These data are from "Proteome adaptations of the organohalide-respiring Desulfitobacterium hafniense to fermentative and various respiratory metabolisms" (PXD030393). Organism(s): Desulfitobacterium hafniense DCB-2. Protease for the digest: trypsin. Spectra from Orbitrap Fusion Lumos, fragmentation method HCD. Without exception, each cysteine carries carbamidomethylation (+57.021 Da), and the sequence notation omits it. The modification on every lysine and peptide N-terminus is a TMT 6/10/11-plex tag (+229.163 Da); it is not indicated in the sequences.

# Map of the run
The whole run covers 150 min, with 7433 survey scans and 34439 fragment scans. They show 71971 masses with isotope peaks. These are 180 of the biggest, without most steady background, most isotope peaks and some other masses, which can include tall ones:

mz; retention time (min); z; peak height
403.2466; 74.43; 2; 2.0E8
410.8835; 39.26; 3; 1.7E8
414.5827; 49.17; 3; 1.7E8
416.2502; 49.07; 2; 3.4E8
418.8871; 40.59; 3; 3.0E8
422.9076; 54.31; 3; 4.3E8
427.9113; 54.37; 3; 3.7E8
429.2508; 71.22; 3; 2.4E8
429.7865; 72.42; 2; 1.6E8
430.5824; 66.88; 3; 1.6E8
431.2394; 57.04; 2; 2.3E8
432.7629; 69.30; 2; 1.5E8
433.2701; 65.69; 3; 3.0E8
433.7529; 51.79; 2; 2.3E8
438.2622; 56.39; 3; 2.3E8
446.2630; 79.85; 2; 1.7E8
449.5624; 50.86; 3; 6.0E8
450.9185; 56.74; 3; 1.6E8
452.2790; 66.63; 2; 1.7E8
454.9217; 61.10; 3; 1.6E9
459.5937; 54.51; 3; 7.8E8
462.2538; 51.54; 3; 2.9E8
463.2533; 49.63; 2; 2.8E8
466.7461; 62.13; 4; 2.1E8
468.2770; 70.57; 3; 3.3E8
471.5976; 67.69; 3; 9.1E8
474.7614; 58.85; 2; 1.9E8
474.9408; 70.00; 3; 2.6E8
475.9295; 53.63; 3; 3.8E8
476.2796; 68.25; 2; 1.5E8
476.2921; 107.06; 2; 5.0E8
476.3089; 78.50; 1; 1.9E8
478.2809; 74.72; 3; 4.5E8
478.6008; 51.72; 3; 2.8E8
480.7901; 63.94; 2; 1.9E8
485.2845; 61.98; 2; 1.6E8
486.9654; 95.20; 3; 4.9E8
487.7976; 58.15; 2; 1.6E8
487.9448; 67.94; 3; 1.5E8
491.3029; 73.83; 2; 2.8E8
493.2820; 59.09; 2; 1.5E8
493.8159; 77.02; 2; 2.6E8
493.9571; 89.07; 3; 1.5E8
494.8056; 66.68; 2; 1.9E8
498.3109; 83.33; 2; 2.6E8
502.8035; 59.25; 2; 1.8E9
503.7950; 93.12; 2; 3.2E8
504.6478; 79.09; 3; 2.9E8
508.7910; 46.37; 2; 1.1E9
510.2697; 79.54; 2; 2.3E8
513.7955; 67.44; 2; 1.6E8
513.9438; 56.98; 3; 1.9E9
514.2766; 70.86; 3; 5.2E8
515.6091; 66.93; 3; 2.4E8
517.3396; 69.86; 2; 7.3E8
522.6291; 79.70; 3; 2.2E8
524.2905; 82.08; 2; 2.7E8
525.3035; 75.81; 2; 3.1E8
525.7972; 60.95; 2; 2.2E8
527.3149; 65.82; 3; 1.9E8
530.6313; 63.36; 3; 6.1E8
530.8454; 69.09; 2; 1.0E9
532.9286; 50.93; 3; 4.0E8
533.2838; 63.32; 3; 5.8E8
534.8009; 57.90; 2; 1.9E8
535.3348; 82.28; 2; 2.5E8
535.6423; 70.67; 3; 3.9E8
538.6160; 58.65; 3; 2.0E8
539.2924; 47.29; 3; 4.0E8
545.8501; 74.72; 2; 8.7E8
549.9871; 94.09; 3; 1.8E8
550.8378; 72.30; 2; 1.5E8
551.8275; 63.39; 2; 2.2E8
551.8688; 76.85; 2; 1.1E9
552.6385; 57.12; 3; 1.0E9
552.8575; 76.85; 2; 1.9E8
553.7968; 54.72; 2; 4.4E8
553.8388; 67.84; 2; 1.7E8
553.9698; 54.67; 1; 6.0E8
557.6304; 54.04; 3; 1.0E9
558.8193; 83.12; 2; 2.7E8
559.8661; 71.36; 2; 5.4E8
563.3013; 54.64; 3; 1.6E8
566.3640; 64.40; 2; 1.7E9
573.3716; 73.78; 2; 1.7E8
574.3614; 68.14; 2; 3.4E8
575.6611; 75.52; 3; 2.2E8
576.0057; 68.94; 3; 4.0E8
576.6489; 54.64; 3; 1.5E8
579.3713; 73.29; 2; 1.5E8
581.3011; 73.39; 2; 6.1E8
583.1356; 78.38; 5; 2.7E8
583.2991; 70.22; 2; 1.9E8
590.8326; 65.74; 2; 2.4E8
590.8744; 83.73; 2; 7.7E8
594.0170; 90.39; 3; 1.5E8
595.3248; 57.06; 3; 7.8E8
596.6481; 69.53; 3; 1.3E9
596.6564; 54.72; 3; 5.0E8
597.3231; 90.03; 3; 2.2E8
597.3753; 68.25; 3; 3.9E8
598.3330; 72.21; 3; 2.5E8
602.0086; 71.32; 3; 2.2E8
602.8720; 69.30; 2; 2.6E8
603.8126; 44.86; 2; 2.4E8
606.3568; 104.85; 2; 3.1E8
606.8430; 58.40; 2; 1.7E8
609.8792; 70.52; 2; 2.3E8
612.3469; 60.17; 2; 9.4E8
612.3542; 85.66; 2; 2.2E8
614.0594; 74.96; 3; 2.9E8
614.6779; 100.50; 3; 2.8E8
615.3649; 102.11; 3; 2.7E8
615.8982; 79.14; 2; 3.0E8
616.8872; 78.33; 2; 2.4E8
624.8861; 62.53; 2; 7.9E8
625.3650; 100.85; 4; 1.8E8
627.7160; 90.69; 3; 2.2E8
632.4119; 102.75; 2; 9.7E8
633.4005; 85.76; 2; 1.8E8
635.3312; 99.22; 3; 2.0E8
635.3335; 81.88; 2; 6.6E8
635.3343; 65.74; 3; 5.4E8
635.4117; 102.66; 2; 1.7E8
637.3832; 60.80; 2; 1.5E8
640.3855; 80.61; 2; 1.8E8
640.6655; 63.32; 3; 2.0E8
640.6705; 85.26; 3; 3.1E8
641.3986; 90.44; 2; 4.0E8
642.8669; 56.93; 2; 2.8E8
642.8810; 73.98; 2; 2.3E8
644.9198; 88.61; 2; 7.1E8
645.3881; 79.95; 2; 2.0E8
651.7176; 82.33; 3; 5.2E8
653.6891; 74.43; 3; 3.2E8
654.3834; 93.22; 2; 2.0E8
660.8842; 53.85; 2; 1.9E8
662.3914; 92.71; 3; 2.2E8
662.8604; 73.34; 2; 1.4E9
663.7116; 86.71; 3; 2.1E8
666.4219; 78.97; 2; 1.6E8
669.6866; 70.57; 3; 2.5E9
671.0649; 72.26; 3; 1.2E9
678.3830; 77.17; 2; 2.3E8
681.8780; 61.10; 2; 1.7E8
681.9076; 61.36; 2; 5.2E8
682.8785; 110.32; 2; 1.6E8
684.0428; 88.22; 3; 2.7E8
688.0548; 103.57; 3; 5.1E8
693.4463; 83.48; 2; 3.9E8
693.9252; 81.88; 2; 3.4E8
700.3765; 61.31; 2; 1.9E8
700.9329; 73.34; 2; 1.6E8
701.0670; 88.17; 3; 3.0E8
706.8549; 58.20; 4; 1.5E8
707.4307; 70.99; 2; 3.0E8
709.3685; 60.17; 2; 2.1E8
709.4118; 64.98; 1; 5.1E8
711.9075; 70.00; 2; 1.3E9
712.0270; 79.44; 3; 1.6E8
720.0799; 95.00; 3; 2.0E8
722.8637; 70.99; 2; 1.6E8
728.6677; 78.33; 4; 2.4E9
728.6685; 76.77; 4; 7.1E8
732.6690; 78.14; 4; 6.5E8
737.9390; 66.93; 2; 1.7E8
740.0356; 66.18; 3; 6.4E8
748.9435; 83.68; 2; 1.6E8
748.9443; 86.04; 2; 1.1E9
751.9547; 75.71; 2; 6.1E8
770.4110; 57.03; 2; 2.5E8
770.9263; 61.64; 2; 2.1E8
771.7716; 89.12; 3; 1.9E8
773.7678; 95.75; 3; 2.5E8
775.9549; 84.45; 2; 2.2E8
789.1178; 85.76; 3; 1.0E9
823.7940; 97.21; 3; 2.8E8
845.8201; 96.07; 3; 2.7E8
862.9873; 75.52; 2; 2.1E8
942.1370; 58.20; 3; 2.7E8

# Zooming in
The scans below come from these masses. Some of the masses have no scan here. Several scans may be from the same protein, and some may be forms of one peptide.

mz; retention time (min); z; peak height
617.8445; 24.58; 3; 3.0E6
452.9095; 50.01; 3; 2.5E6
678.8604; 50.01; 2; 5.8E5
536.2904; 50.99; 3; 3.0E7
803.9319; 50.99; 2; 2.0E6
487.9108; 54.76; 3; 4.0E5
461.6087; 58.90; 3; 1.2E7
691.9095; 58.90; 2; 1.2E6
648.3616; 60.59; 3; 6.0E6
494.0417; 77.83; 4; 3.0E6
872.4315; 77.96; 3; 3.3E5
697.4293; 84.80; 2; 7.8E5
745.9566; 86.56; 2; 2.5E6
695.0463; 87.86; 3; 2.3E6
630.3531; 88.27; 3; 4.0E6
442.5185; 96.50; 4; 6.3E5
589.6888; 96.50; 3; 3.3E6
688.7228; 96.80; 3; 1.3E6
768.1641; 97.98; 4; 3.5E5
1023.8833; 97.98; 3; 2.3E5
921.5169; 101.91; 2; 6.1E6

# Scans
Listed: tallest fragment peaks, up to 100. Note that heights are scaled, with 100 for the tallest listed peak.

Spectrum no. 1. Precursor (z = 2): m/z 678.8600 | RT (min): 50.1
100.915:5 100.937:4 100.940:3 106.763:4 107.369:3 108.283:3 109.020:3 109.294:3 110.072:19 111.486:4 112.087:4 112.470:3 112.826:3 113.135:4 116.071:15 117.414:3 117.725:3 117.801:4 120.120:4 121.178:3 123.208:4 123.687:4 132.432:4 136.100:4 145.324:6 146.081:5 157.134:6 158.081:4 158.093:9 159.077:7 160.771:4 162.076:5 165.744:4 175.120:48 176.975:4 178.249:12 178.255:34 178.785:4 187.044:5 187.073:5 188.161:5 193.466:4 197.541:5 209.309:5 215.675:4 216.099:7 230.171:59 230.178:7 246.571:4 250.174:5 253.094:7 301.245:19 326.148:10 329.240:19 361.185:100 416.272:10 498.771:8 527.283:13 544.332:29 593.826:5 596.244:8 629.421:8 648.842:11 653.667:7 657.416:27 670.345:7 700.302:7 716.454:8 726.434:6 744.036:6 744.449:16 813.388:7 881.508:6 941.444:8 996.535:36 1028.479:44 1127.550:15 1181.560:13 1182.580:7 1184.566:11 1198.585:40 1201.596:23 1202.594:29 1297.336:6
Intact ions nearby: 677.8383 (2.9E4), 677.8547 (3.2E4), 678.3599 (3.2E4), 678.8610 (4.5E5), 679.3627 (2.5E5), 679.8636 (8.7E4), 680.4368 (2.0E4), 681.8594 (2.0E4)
Top candidate: VSQLSHDGER [firm, 99%]
Interpreted peaks: [(361.185, "y3+"), (230.171, "whole tag"), (175.120, "y1+"), (1028.479, "y9+"), (996.535, "b7+"), (544.332, "b3+"), (657.416, "b4+"), (329.240, "b1+"), (110.072, "imm H"), (301.245, "a1+"), (744.449, "b5+"), (527.283, "b8++"), (416.272, "b2+"), (158.093, "y1-NH3+"), (629.421, "a4+"), (498.771, "b7++"), (941.444, "y8+"), (596.244, "y5-NH3+"), (716.454, "a5+"), (813.388, "y7+"), (700.302, "y6+"), (253.094, "int(HD)"), (670.345, "prec-NH3++"), (216.099, "int(SQ)"), (159.077, "int(GE-CO)"), (881.508, "b6+"), (726.434, "b5-H2O+"), (187.073, "int(GE)"), (112.087, "imm R-NH3")]

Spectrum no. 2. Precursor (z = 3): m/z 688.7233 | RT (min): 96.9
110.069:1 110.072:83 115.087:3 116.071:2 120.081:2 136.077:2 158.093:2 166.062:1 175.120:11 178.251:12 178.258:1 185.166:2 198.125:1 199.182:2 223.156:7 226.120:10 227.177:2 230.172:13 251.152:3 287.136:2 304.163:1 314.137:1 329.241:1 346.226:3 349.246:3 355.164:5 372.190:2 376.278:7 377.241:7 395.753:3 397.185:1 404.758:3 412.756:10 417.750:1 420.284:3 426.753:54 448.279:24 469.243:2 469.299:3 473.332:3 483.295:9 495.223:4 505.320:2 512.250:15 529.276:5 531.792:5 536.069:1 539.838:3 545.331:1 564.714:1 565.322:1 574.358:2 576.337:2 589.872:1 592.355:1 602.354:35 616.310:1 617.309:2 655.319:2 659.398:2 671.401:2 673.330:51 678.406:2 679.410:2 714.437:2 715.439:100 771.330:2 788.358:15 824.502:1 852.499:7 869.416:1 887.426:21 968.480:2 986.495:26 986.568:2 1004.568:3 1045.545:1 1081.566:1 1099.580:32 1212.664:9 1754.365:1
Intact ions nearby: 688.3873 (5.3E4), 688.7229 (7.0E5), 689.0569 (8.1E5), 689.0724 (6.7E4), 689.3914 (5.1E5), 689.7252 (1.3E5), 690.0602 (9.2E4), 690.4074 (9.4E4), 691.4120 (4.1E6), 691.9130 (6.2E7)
Top candidate: FAPGLHILVVDGSPQER [firm, 99%]
Interpreted peaks: [(715.439, "b5+"), (110.072, "imm H"), (426.753, "b6++"), (673.330, "y6+"), (602.354, "b4+"), (1099.580, "y10+"), (986.495, "y9+"), (448.279, "b2+"), (887.426, "y8+"), (512.250, "y4-NH3+"), (788.358, "y7+"), (230.172, "whole tag"), (175.120, "y1+"), (226.120, "int(PQ)"), (1212.664, "y11+"), (483.295, "b7++"), (377.241, "b1+"), (852.499, "b6+"), (223.156, "int(LH-CO)"), (355.164, "int(PQE)"), (529.276, "y4+"), (539.838, "b8++"), (420.284, "a2+"), (251.152, "int(LH)"), (349.246, "a1+"), (655.319, "y6-H2O+"), (158.093, "y1-NH3+"), (199.182, "int(IL-CO)"), (771.330, "y7-NH3+"), (227.177, "int(IL)"), (120.081, "imm F"), (968.480, "y9-H2O+"), (287.136, "y2-NH3+"), (574.358, "a4+"), (304.163, "y2+"), (616.310, "y5+"), (1081.566, "y10-H2O+"), (824.502, "a6+"), (198.125, "int(PQ-CO)"), (417.750, "b6-H2O++"), (869.416, "y8-H2O+"), (545.331, "b3+")]

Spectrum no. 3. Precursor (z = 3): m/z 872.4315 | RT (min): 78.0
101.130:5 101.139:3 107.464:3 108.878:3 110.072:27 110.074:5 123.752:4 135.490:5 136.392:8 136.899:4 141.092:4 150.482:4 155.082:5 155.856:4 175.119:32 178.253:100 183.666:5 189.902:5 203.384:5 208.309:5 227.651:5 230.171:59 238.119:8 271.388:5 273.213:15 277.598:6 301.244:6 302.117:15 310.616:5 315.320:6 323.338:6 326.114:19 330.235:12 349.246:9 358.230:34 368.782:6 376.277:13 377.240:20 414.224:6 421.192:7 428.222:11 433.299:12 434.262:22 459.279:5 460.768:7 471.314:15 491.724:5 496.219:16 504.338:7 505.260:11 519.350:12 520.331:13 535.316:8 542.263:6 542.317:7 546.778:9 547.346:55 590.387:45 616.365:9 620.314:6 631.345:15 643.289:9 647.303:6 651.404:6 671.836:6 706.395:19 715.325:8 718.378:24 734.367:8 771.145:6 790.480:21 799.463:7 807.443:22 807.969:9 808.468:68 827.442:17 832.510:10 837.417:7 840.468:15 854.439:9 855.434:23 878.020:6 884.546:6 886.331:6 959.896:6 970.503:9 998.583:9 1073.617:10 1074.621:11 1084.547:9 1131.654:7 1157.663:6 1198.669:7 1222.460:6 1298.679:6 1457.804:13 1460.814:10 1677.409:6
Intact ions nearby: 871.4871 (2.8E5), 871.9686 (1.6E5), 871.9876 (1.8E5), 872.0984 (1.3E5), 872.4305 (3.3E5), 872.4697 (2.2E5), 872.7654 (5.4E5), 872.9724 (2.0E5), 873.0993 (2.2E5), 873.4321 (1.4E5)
Top candidate: QICSHPGM[Oxidation]FIDNYTGESGK [firm, 99%]
Interpreted peaks: [(230.171, "whole tag"), (358.230, "b1+"), (110.072, "imm H"), (718.378, "b4+"), (855.434, "b5+"), (807.443, "y6+"), (706.395, "y5+"), (827.442, "a5+"), (471.314, "b2+"), (302.117, "int(PGM[Oxidation])"), (631.345, "b3+"), (376.277, "y1+"), (520.331, "y3+"), (433.299, "y2+"), (330.235, "a1+"), (505.260, "b7++"), (428.222, "b5++"), (1084.547, "y8+"), (970.503, "y7+")]

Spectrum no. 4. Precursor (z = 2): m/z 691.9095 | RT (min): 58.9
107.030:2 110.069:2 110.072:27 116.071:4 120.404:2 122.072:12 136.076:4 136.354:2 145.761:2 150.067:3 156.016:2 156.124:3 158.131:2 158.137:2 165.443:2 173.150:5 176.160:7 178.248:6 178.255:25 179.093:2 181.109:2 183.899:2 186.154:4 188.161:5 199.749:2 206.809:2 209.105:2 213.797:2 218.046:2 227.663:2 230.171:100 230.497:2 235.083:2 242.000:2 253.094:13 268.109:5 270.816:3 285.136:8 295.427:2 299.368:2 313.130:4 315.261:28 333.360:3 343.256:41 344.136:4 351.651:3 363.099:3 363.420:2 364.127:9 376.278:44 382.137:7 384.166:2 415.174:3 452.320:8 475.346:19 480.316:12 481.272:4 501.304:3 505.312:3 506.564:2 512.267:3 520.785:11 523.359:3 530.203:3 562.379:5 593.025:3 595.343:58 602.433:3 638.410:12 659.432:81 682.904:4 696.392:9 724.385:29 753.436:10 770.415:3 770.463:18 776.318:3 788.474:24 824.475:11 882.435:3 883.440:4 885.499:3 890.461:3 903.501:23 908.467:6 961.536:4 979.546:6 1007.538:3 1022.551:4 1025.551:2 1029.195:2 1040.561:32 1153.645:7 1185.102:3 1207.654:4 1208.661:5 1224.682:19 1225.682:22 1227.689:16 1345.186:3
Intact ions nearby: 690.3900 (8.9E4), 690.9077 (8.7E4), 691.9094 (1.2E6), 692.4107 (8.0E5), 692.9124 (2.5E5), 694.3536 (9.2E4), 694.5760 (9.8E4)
Top candidate: IHDEPSVK [firm, 99%]
Interpreted peaks: [(230.171, "whole tag"), (659.432, "y4+"), (595.343, "b3+"), (376.278, "y1+"), (343.256, "b1+"), (1040.561, "y7+"), (724.385, "b4+"), (315.261, "a1+"), (110.072, "imm H"), (788.474, "y5+"), (903.501, "y6+"), (475.346, "y2+"), (770.463, "y5-H2O+"), (253.094, "int(HD)"), (480.316, "b2+"), (520.785, "y7++"), (364.127, "int(HDE-H2O)"), (696.392, "a4+"), (452.320, "a2+"), (382.137, "int(HDE)"), (979.546, "a7+"), (908.467, "b6+"), (562.379, "y3+"), (1022.551, "y7-H2O+"), (682.904, "prec-H2O++"), (1007.538, "b7+"), (890.461, "b6-H2O+"), (885.499, "y6-H2O+"), (512.267, "y7-NH3++")]

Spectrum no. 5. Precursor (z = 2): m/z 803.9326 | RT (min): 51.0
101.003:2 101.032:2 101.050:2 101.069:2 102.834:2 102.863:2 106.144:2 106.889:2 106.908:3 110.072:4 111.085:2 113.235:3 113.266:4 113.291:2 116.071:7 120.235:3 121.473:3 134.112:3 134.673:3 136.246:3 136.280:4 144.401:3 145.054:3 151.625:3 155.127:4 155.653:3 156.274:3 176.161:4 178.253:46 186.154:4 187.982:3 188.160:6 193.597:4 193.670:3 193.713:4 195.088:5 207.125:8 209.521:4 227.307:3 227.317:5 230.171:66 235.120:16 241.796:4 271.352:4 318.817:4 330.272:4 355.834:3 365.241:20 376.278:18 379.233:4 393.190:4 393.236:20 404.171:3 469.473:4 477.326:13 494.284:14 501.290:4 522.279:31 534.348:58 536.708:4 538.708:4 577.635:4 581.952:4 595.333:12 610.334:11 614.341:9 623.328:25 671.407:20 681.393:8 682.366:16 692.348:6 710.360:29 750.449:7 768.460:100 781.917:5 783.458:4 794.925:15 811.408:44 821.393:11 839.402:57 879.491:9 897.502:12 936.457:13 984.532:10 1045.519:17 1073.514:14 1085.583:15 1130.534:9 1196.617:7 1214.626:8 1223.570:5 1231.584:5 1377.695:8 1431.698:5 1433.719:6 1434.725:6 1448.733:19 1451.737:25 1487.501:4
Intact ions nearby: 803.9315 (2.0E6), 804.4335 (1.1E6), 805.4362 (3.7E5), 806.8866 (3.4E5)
Top candidate: YETSEPHGTK [firm, 99%]
Interpreted peaks: [(768.460, "y5+"), (230.171, "whole tag"), (534.348, "y3+"), (839.402, "b5+"), (811.408, "a5+"), (522.279, "b2+"), (710.360, "b4+"), (623.328, "b3+"), (393.236, "b1+"), (365.241, "a1+"), (671.407, "y4+"), (376.278, "y1+"), (1045.519, "a7+"), (235.120, "int(PH)"), (682.366, "a4+"), (1085.583, "y8+"), (794.925, "prec-H2O++"), (494.284, "a2+"), (1073.514, "b7+"), (477.326, "y2+"), (936.457, "b6+"), (595.333, "a3+"), (897.502, "y6+"), (821.393, "b5-H2O+"), (984.532, "y7+"), (879.491, "y6-H2O+"), (1130.534, "b8+"), (1214.626, "y9+"), (207.125, "int(PH-CO)"), (1196.617, "y9-H2O+"), (750.449, "y5-H2O+"), (692.348, "b4-H2O+"), (1231.584, "b9+"), (195.088, "int(HG)"), (393.190, "int(PHGT)"), (110.072, "imm H")]

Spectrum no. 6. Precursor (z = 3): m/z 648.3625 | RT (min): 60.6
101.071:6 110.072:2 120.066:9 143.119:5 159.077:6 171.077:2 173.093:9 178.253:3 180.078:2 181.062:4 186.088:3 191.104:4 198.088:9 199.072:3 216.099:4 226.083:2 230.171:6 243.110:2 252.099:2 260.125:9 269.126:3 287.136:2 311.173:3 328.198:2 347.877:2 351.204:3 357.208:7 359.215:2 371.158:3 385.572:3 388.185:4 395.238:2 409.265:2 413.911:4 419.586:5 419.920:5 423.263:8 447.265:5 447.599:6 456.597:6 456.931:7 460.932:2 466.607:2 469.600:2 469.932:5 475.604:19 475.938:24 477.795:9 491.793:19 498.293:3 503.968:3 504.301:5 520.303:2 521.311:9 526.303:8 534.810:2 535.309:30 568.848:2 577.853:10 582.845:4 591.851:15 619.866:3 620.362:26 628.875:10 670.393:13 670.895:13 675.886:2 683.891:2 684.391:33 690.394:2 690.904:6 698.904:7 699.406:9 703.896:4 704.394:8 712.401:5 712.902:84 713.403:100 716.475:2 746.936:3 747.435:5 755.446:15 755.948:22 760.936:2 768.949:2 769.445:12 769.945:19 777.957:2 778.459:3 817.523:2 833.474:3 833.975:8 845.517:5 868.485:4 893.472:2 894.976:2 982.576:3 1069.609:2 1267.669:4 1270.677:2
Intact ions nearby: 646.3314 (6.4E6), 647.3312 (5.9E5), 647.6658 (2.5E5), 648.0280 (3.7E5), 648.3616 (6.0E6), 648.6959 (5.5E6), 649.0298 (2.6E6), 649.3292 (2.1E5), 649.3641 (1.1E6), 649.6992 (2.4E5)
Top candidate: EKEHSLGQGIQSAT [firm, 99%]
Interpreted peaks: [(713.403, "b9++ iso1"), (712.902, "b9++"), (684.391, "b8++"), (535.309, "b5++"), (620.362, "b7++"), (491.793, "b4++"), (769.945, "b10++ iso1"), (591.851, "b6++"), (769.445, "b10++"), (260.125, "y3-H2O+"), (173.093, "y2-H2O+"), (120.066, "y1+"), (423.263, "b3++"), (704.394, "b9-NH3++"), (526.303, "b5-H2O++"), (230.171, "whole tag"), (101.071, "imm Q"), (845.517, "b3+"), (703.896, "b9-H2O++"), (868.485, "b12-NH3++"), (191.104, "y2+"), (582.845, "b6-H2O++"), (388.185, "y4-H2O+"), (269.126, "int(QSA-H2O)"), (982.576, "b4+"), (833.474, "b11++"), (110.072, "imm H"), (716.475, "b2+"), (359.215, "b1+"), (1069.609, "b5+"), (243.110, "int(GQG)"), (760.936, "b10-NH3++"), (287.136, "int(QSA)"), (817.523, "a3+")]

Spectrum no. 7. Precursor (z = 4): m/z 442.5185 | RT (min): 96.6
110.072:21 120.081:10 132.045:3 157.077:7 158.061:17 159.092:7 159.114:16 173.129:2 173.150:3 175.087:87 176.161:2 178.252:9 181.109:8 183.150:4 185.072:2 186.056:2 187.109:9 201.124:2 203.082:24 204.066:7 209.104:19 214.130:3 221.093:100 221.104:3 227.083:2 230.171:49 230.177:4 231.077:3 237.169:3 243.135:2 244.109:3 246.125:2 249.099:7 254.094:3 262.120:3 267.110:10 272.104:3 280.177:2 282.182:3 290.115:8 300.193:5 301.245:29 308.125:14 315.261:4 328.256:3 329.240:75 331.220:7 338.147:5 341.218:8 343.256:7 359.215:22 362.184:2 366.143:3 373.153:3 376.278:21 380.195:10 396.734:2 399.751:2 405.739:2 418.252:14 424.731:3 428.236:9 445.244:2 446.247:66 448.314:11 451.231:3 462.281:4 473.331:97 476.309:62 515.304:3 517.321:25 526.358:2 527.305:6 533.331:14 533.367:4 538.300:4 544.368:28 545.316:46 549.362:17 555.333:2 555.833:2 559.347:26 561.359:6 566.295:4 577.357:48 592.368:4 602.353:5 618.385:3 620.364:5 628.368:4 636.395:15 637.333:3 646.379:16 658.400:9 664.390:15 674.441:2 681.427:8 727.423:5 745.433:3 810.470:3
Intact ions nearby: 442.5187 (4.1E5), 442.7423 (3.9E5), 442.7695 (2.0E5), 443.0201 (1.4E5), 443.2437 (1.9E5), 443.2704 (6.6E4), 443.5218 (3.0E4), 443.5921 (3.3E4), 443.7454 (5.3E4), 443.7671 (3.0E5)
Top candidate: ESVLSVLEHAPK [good, 90%]
Interpreted peaks: [(473.331, "y2+"), (446.247, "b2+"), (230.171, "whole tag"), (545.316, "b3+"), (544.368, "y3+"), (517.321, "a3+"), (359.215, "b1+"), (376.278, "y1+"), (110.072, "imm H"), (418.252, "a2+"), (380.195, "int(LEH)"), (658.400, "b4+"), (428.236, "b2-H2O+"), (341.218, "y4++"), (681.427, "y4+"), (331.220, "a1+"), (527.305, "b3-H2O+"), (338.147, "int(EHA)"), (727.423, "b5-H2O+"), (300.193, "int(SVL)"), (462.281, "y6++"), (282.182, "int(SVL-H2O)"), (237.169, "y2++"), (810.470, "y5+"), (451.231, "int(LEHA)"), (745.433, "b5+"), (362.184, "int(LEH-H2O)"), (555.833, "y8++ iso1"), (526.358, "y3-H2O+"), (405.739, "y5++"), (555.333, "y8++"), (396.734, "y5-H2O++")]

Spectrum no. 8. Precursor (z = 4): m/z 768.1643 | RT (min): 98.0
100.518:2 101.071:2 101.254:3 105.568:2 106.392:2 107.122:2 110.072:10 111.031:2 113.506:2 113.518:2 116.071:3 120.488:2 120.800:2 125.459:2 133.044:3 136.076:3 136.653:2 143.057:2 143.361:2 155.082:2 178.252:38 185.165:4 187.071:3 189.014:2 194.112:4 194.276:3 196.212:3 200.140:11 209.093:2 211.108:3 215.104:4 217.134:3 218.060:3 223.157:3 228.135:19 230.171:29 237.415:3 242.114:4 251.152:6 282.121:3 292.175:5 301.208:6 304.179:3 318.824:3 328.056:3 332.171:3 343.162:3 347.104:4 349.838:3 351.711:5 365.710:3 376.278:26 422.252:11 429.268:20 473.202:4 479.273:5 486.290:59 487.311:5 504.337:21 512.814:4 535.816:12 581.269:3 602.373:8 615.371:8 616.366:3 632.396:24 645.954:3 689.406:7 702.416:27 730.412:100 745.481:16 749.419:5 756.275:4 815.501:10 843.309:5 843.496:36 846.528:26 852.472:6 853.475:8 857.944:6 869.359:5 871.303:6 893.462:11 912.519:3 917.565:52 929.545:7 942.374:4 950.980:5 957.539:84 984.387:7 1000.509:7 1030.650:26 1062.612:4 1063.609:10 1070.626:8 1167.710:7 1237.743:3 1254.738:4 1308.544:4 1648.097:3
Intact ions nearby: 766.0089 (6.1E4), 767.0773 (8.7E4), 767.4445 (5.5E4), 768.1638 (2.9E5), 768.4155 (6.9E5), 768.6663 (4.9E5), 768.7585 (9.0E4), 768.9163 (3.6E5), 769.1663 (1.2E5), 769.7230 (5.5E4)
Top candidate: AQGPFLNIVDAGCGEGSHLATIQQK [firm, 99%]
Interpreted peaks: [(730.412, "b5+"), (957.539, "b7+"), (486.290, "b3+"), (917.565, "y6+"), (843.496, "b6+"), (230.171, "whole tag"), (702.416, "a5+"), (376.278, "y1+"), (1030.650, "y7+"), (846.528, "y5+"), (632.396, "y3+"), (504.337, "y2+"), (429.268, "b2+"), (228.135, "int(LN)"), (745.481, "y4+"), (893.462, "y15++"), (200.140, "int(LN-CO)"), (815.501, "a6+"), (110.072, "imm H"), (1070.626, "b8+"), (615.371, "y3-NH3+"), (1167.710, "y8+"), (929.545, "a7+"), (1000.509, "y17++"), (301.208, "b1+"), (251.152, "int(HL)"), (857.944, "y14++"), (487.311, "y2-NH3+"), (749.419, "y12++"), (950.980, "y16++"), (347.104, "int(CGE)"), (1254.738, "y9+"), (215.104, "int(VD)"), (282.121, "int(GSH)"), (218.060, "int(GC)"), (133.044, "imm C(cam)"), (343.162, "int(VDAG)"), (223.157, "int(HL-CO)"), (187.071, "int(DA)"), (101.071, "imm Q"), (155.082, "int(GP)")]

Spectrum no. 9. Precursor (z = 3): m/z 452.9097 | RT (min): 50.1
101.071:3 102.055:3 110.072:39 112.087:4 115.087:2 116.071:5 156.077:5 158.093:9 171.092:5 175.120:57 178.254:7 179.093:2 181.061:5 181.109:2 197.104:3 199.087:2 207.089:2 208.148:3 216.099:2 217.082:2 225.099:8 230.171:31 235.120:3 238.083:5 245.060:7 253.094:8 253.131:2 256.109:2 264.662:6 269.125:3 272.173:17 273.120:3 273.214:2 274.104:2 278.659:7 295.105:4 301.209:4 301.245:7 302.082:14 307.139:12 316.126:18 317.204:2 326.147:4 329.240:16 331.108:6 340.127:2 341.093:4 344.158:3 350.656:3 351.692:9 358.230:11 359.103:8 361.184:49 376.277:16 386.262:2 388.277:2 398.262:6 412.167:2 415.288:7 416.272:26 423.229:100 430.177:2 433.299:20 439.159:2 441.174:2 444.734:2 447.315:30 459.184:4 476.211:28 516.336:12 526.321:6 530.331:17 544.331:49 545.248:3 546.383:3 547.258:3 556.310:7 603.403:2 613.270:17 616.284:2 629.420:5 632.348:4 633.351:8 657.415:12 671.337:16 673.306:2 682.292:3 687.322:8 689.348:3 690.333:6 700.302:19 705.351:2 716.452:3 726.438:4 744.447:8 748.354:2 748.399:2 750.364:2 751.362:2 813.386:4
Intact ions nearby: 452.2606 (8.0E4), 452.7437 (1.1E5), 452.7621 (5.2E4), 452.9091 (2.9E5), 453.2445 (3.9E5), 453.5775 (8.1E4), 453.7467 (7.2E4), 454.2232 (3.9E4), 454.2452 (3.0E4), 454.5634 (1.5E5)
The same neutral mass as scan 1, in a different charge state and at about the same time. Recurring here: scan 1's b2+, b3+, b4+, b5+, y1+, y3+, y6+ and y7+.
Top candidate: VSQLSHDGER [firm, 99%]
Interpreted peaks: [(175.120, "y1+"), (361.184, "y3+"), (544.331, "b3+"), (110.072, "imm H"), (230.171, "whole tag"), (476.211, "y4+"), (416.272, "b2+"), (700.302, "y6+"), (613.270, "y5+"), (329.240, "b1+"), (516.336, "a3+"), (657.415, "b4+"), (307.139, "y5++"), (158.093, "y1-NH3+"), (744.447, "b5+"), (253.094, "int(HD)"), (225.099, "int(SH)"), (301.245, "a1+"), (398.262, "b2-H2O+"), (526.321, "b3-H2O+"), (629.420, "a4+"), (459.184, "y4-NH3+"), (112.087, "imm R-NH3"), (726.438, "b5-H2O+"), (813.386, "y7+"), (716.452, "a5+"), (682.292, "y6-H2O+"), (344.158, "y3-NH3+"), (101.071, "imm Q"), (197.104, "int(SH-CO)"), (102.055, "imm E"), (350.656, "y6++"), (207.089, "int(SH-H2O)"), (388.277, "a2+"), (439.159, "int(HDGE)"), (216.099, "int(SQ)"), (340.127, "int(SHD)")]

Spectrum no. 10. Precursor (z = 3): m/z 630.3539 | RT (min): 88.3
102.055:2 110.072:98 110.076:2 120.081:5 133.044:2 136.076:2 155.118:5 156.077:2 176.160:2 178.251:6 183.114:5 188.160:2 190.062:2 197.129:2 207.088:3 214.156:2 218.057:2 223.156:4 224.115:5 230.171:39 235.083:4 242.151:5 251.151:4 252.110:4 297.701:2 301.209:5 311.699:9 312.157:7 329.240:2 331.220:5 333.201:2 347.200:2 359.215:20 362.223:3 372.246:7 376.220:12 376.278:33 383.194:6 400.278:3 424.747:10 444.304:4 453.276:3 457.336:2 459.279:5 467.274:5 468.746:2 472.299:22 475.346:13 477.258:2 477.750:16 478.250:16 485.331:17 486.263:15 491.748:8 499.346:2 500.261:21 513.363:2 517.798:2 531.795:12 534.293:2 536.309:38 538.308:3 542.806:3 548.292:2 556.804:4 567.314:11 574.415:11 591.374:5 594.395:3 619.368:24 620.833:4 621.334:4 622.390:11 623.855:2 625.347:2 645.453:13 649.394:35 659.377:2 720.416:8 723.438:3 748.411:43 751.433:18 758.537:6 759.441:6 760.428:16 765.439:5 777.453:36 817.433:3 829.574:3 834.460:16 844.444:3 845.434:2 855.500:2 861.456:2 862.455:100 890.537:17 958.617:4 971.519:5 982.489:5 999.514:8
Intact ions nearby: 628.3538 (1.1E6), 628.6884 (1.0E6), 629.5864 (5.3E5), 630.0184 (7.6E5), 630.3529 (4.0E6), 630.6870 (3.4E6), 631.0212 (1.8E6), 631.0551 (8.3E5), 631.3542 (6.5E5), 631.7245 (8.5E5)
Top candidate: ELFENHLQLCK [firm, 99%]
Interpreted peaks: [(862.455, "b5+"), (110.072, "imm H"), (748.411, "b4+"), (230.171, "whole tag"), (536.309, "y2+"), (777.453, "y4+"), (649.394, "y3+"), (376.278, "y1+"), (619.368, "b3+"), (472.299, "b2+"), (500.261, "b6++"), (359.215, "b1+"), (890.537, "y5+"), (760.428, "y4-NH3+"), (834.460, "a5+"), (720.416, "a4+"), (999.514, "b6+"), (491.748, "b6-NH3++"), (759.441, "y4-H2O+"), (224.115, "int(NH-CO)"), (971.519, "a6+"), (982.489, "b6-NH3+"), (242.151, "int(LQ)"), (591.374, "a3+"), (331.220, "a1+"), (120.081, "imm F"), (252.110, "int(NH)"), (223.156, "int(HL-CO)"), (251.151, "int(HL)"), (556.804, "b7++"), (621.334, "b8++ iso1"), (444.304, "a2+"), (620.833, "b8++"), (844.444, "b5-H2O+"), (102.055, "imm E"), (845.434, "b5-NH3+"), (214.156, "int(LQ-CO)"), (133.044, "imm C(cam)"), (548.292, "b7-NH3++")]

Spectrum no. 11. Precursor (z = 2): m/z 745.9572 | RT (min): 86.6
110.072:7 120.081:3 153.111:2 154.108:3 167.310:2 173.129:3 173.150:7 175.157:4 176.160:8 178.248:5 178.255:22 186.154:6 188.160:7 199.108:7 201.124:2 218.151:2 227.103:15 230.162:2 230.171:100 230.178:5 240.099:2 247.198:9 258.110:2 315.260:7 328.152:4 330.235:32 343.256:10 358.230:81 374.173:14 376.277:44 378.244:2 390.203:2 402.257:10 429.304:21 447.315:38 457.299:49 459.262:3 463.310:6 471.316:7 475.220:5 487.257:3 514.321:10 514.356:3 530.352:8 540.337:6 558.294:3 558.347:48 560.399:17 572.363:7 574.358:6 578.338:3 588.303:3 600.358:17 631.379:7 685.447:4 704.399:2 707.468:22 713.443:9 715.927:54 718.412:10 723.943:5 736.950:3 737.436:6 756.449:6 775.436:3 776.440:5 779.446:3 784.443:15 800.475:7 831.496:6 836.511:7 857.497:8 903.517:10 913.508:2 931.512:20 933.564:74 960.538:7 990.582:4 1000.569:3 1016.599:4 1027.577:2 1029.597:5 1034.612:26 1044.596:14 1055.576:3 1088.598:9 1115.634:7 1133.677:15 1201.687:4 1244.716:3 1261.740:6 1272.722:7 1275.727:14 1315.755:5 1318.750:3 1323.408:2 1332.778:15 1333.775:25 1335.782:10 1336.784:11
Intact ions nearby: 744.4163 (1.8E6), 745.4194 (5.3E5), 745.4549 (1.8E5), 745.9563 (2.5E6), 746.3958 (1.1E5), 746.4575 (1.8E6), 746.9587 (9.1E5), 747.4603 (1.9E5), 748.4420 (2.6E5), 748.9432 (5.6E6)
Top candidate: QVTPEFIAK [firm, 99%]
Interpreted peaks: [(230.171, "whole tag"), (358.230, "b1+"), (933.564, "y6+"), (457.299, "b2+"), (558.347, "b3+"), (376.277, "y1+"), (447.315, "y2+"), (330.235, "a1+"), (1034.612, "y7+"), (707.468, "y4+"), (429.304, "a2+"), (931.512, "b6+"), (560.399, "y3+"), (784.443, "b5+"), (1133.677, "y8+"), (227.103, "int(PE)"), (1044.596, "b7+"), (374.173, "int(PEF)"), (903.517, "a6+"), (530.352, "a3+"), (199.108, "int(TP)"), (1115.634, "b8+"), (836.511, "y5+"), (737.436, "prec-NH3++"), (540.337, "b3-H2O+"), (756.449, "a5+"), (475.220, "int(TPEF)"), (328.152, "int(TPE)"), (1016.599, "y7-H2O+"), (487.257, "int(PEFI)"), (736.950, "prec-H2O++"), (120.081, "imm F"), (558.294, "int(PEFIA)"), (173.129, "int(VT-CO)"), (913.508, "b6-H2O+"), (1027.577, "b7-NH3+"), (201.124, "int(VT)"), (390.203, "int(EFI)")]

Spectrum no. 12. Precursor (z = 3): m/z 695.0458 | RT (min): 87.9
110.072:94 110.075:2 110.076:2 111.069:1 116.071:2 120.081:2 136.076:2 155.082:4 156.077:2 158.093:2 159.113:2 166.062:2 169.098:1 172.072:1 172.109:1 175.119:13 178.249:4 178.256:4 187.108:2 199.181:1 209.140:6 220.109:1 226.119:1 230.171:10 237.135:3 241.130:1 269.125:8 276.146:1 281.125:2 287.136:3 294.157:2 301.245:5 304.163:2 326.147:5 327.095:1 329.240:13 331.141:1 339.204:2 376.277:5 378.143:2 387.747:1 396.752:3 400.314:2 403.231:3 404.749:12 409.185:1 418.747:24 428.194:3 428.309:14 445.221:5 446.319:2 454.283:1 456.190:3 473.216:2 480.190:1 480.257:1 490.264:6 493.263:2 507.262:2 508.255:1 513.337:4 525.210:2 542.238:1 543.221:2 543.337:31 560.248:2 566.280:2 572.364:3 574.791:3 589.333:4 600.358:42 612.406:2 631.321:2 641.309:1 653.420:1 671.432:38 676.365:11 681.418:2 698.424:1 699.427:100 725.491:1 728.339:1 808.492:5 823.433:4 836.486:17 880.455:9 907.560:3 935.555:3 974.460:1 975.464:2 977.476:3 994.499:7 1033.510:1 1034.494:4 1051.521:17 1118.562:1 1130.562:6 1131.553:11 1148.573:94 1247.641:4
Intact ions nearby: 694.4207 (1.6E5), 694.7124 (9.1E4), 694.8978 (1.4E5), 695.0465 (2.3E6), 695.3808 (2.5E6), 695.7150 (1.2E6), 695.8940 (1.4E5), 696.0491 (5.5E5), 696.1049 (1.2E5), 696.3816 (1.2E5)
Top candidate: VVN[Deamidated]GVHVPGNGFSVSVER [firm, 99%]
Interpreted peaks: [(699.427, "b5+"), (1148.573, "y11+"), (110.072, "imm H"), (600.358, "b4+"), (671.432, "a5+"), (543.337, "b3+"), (418.747, "b6++"), (1051.521, "y10+"), (836.486, "b6+"), (428.309, "b2+"), (329.240, "b1+"), (175.119, "y1+"), (676.365, "y6+"), (1131.553, "y11-NH3+"), (230.171, "whole tag"), (880.455, "y8+"), (269.125, "int(PGN)"), (994.499, "y9+"), (490.264, "y4+"), (1130.562, "y11-H2O+"), (209.140, "int(VH-CO)"), (808.492, "a6+"), (301.245, "a1+"), (326.147, "int(PGNG)"), (589.333, "y5+"), (155.082, "int(PG)"), (823.433, "y7+"), (1247.641, "y12+"), (1034.494, "y10-NH3+"), (907.560, "a7+"), (574.791, "y11++"), (237.135, "int(VH)"), (935.555, "b7+"), (287.136, "y2-NH3+"), (572.364, "a4+"), (977.476, "y9-NH3+"), (403.231, "y3+"), (120.081, "imm F"), (304.163, "y2+"), (400.314, "a2+"), (560.248, "int(PGNGFS)"), (158.093, "y1-NH3+"), (681.418, "b5-H2O+"), (473.216, "int(PGNGF)"), (294.157, "int(GVH)"), (159.113, "int(SV-CO)"), (566.280, "y11-NH3++"), (187.108, "int(SV)"), (172.072, "int(GN)"), (409.185, "int(N[Deamidated]GVH)"), (169.098, "int(SV-H2O)"), (1033.510, "y10-H2O+")]

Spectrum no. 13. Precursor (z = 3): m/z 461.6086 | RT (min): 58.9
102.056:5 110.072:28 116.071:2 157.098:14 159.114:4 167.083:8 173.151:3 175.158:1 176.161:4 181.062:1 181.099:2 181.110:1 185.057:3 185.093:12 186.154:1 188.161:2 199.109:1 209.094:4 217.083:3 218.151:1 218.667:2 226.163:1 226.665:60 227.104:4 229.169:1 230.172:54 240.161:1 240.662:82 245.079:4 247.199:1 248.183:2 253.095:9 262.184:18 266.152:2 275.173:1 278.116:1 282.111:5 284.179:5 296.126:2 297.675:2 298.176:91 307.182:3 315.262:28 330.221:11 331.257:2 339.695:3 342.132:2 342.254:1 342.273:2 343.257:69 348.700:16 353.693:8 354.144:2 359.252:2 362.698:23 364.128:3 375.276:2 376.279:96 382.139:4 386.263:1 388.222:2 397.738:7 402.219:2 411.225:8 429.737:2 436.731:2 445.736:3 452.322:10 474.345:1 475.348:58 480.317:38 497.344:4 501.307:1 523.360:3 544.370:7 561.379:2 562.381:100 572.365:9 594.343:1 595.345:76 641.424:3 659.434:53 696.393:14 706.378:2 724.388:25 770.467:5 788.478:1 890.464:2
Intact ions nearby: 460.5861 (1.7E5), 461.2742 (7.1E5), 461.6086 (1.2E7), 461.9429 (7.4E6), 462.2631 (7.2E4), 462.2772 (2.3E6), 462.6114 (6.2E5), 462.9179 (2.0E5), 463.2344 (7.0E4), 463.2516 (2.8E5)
Same neutral mass as scan 4, in a different charge state and at about the same time. Shared peaks include that scan's b2+, b3+, b4+, y1+, y2+, y3+, y4+ and y5+.
Top candidate: IHDEPSVK [firm, 99%]
Interpreted peaks: [(562.381, "y3+"), (376.279, "y1+"), (298.176, "b3++"), (240.662, "b2++"), (595.345, "b3+"), (343.257, "b1+"), (475.348, "y2+"), (230.172, "whole tag"), (659.434, "y4+"), (480.317, "b2+"), (315.262, "a1+"), (110.072, "imm H"), (724.388, "b4+"), (362.698, "b4++"), (696.393, "a4+"), (157.098, "int(PS-CO)"), (185.093, "int(PS)"), (330.221, "y4++"), (452.322, "a2+"), (253.095, "int(HD)"), (353.693, "b4-H2O++"), (167.083, "int(PS-H2O)"), (411.225, "b5++"), (544.370, "y3-H2O+"), (102.056, "imm E"), (770.467, "y5-H2O+"), (245.079, "int(DE)"), (227.104, "int(EP)"), (382.139, "int(HDE)"), (209.094, "int(EP-H2O)"), (445.736, "b6-H2O++"), (364.128, "int(HDE-H2O)"), (641.424, "y4-H2O+"), (217.083, "int(DE-CO)"), (706.378, "b4-H2O+"), (342.132, "int(DEP)"), (359.252, "y1-NH3+"), (402.219, "b5-H2O++"), (890.464, "b6-H2O+"), (788.478, "y5+"), (199.109, "int(EP-CO)")]

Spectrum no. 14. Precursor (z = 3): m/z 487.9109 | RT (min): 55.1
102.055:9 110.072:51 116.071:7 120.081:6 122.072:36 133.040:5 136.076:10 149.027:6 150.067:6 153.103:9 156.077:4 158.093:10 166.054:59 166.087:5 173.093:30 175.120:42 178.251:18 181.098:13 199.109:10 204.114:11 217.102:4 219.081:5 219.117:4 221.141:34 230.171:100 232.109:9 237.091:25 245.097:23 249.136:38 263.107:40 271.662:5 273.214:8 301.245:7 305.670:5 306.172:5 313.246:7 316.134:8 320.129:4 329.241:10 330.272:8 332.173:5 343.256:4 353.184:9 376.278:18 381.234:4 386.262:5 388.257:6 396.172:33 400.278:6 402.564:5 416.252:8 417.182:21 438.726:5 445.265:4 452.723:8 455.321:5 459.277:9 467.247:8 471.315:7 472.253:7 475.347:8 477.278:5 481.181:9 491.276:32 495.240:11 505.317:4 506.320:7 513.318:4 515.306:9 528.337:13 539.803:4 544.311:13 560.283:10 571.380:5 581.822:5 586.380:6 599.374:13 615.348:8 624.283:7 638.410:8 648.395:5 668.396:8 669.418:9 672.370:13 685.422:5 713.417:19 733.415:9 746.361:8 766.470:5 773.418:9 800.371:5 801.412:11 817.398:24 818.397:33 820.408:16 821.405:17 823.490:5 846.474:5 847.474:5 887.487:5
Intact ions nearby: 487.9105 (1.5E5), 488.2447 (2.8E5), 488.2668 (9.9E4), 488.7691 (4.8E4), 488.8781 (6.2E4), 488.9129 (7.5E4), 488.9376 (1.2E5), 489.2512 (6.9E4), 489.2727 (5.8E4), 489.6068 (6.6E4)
Top candidate: unassigned

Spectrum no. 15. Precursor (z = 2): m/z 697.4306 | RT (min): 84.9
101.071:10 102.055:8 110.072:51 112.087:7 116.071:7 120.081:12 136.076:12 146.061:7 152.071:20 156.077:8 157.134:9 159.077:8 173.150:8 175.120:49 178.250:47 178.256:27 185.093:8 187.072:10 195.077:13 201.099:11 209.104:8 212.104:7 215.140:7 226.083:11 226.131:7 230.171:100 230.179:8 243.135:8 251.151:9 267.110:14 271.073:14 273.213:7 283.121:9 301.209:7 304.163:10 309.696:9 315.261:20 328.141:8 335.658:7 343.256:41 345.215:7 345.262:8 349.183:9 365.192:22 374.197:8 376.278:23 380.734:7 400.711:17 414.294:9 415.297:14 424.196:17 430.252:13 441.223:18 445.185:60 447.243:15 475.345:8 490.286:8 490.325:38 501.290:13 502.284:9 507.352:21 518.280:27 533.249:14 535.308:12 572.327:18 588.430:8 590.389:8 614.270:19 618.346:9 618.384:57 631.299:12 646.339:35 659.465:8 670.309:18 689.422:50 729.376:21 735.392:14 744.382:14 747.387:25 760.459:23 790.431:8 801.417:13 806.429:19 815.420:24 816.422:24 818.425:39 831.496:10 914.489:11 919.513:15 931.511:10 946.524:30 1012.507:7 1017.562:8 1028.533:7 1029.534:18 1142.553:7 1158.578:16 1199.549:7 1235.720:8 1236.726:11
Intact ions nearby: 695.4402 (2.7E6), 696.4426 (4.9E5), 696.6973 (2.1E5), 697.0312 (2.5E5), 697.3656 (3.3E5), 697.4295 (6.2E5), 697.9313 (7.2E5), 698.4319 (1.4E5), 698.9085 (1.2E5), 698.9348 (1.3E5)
Top candidate: AEAAYALVK [good, 90%]
Interpreted peaks: [(230.171, "whole tag"), (376.278, "y1+"), (806.429, "b6+"), (572.327, "b4+"), (919.513, "b7+"), (735.392, "b5+"), (501.290, "b3+"), (430.252, "b2+"), (136.076, "imm Y"), (475.345, "y2+"), (659.465, "y4+"), (102.055, "imm E"), (588.430, "y3+"), (301.209, "b1+"), (273.213, "a1+")]

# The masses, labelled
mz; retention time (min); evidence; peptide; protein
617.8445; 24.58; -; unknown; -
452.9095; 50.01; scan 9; VSQLSHDGER; Non-specific serine/threonine protein kinase (B8FUB3)
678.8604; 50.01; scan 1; VSQLSHDGER; Non-specific serine/threonine protein kinase (B8FUB3)
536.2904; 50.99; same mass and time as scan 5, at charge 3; YETSEPHGTK; HAD superfamily (Subfamily IIIA) phosphatase, TIGR01668 (B8FQ95)
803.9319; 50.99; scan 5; YETSEPHGTK; HAD superfamily (Subfamily IIIA) phosphatase, TIGR01668 (B8FQ95)
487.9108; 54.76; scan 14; unknown; -
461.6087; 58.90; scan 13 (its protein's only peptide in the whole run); IHDEPSVK; YibE/F family protein (B8FUH3) (rests on one peptide)
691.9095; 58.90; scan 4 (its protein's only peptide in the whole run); IHDEPSVK; YibE/F family protein (B8FUH3) (rests on one peptide)
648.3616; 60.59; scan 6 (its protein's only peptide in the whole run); EKEHSLGQGIQSAT; Metal dependent phosphohydrolase (B8G0P3) (rests on one peptide)
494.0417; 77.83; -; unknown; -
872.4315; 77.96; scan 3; QICSHPGM[Oxidation]FIDNYTGESGK; Non-specific serine/threonine protein kinase (B8FUB3)
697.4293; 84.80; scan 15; AEAAYALVK; Propeptide PepSY amd peptidase M4 (B8G254)
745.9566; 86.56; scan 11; QVTPEFIAK; Transcriptional regulator, GntR family (B8FRU3)
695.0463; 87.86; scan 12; VVN[Deamidated]GVHVPGNGFSVSVER; Propeptide PepSY amd peptidase M4 (B8G254)
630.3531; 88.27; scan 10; ELFENHLQLCK; 23S rRNA (guanine(745)-N(1))-methyltransferase N-terminal domain-containing protein (B8G0S8)
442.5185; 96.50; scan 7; ESVLSVLEHAPK; -
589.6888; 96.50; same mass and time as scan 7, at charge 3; ESVLSVLEHAPK; -
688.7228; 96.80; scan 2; FAPGLHILVVDGSPQER; Non-specific serine/threonine protein kinase (B8FUB3)
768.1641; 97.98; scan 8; AQGPFLNIVDAGCGEGSHLATIQQK; 23S rRNA (guanine(745)-N(1))-methyltransferase N-terminal domain-containing protein (B8G0S8)
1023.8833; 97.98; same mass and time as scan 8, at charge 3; AQGPFLNIVDAGCGEGSHLATIQQK; 23S rRNA (guanine(745)-N(1))-methyltransferase N-terminal domain-containing protein (B8G0S8)
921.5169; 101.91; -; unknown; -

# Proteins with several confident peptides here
- Scans 1, 2, 3 and 9: 3 peptides of Non-specific serine/threonine protein kinase (Dhaf_2499, B8FUB3). These scans cover residues 33-42, 689-705 and 896-914 of its 1082 residues.
- Scans 8 and 10: 2 peptides of 23S rRNA (guanine(745)-N(1))-methyltransferase N-terminal domain-containing protein (Dhaf_0279, B8G0S8). These scans cover residues 102-126 and 232-242 of its 302 residues.
- Scans 12 and 15: 2 peptides of Propeptide PepSY amd peptidase M4 (Dhaf_1316, B8G254). These scans cover residues 465-482 and 728-736 of its 742 residues.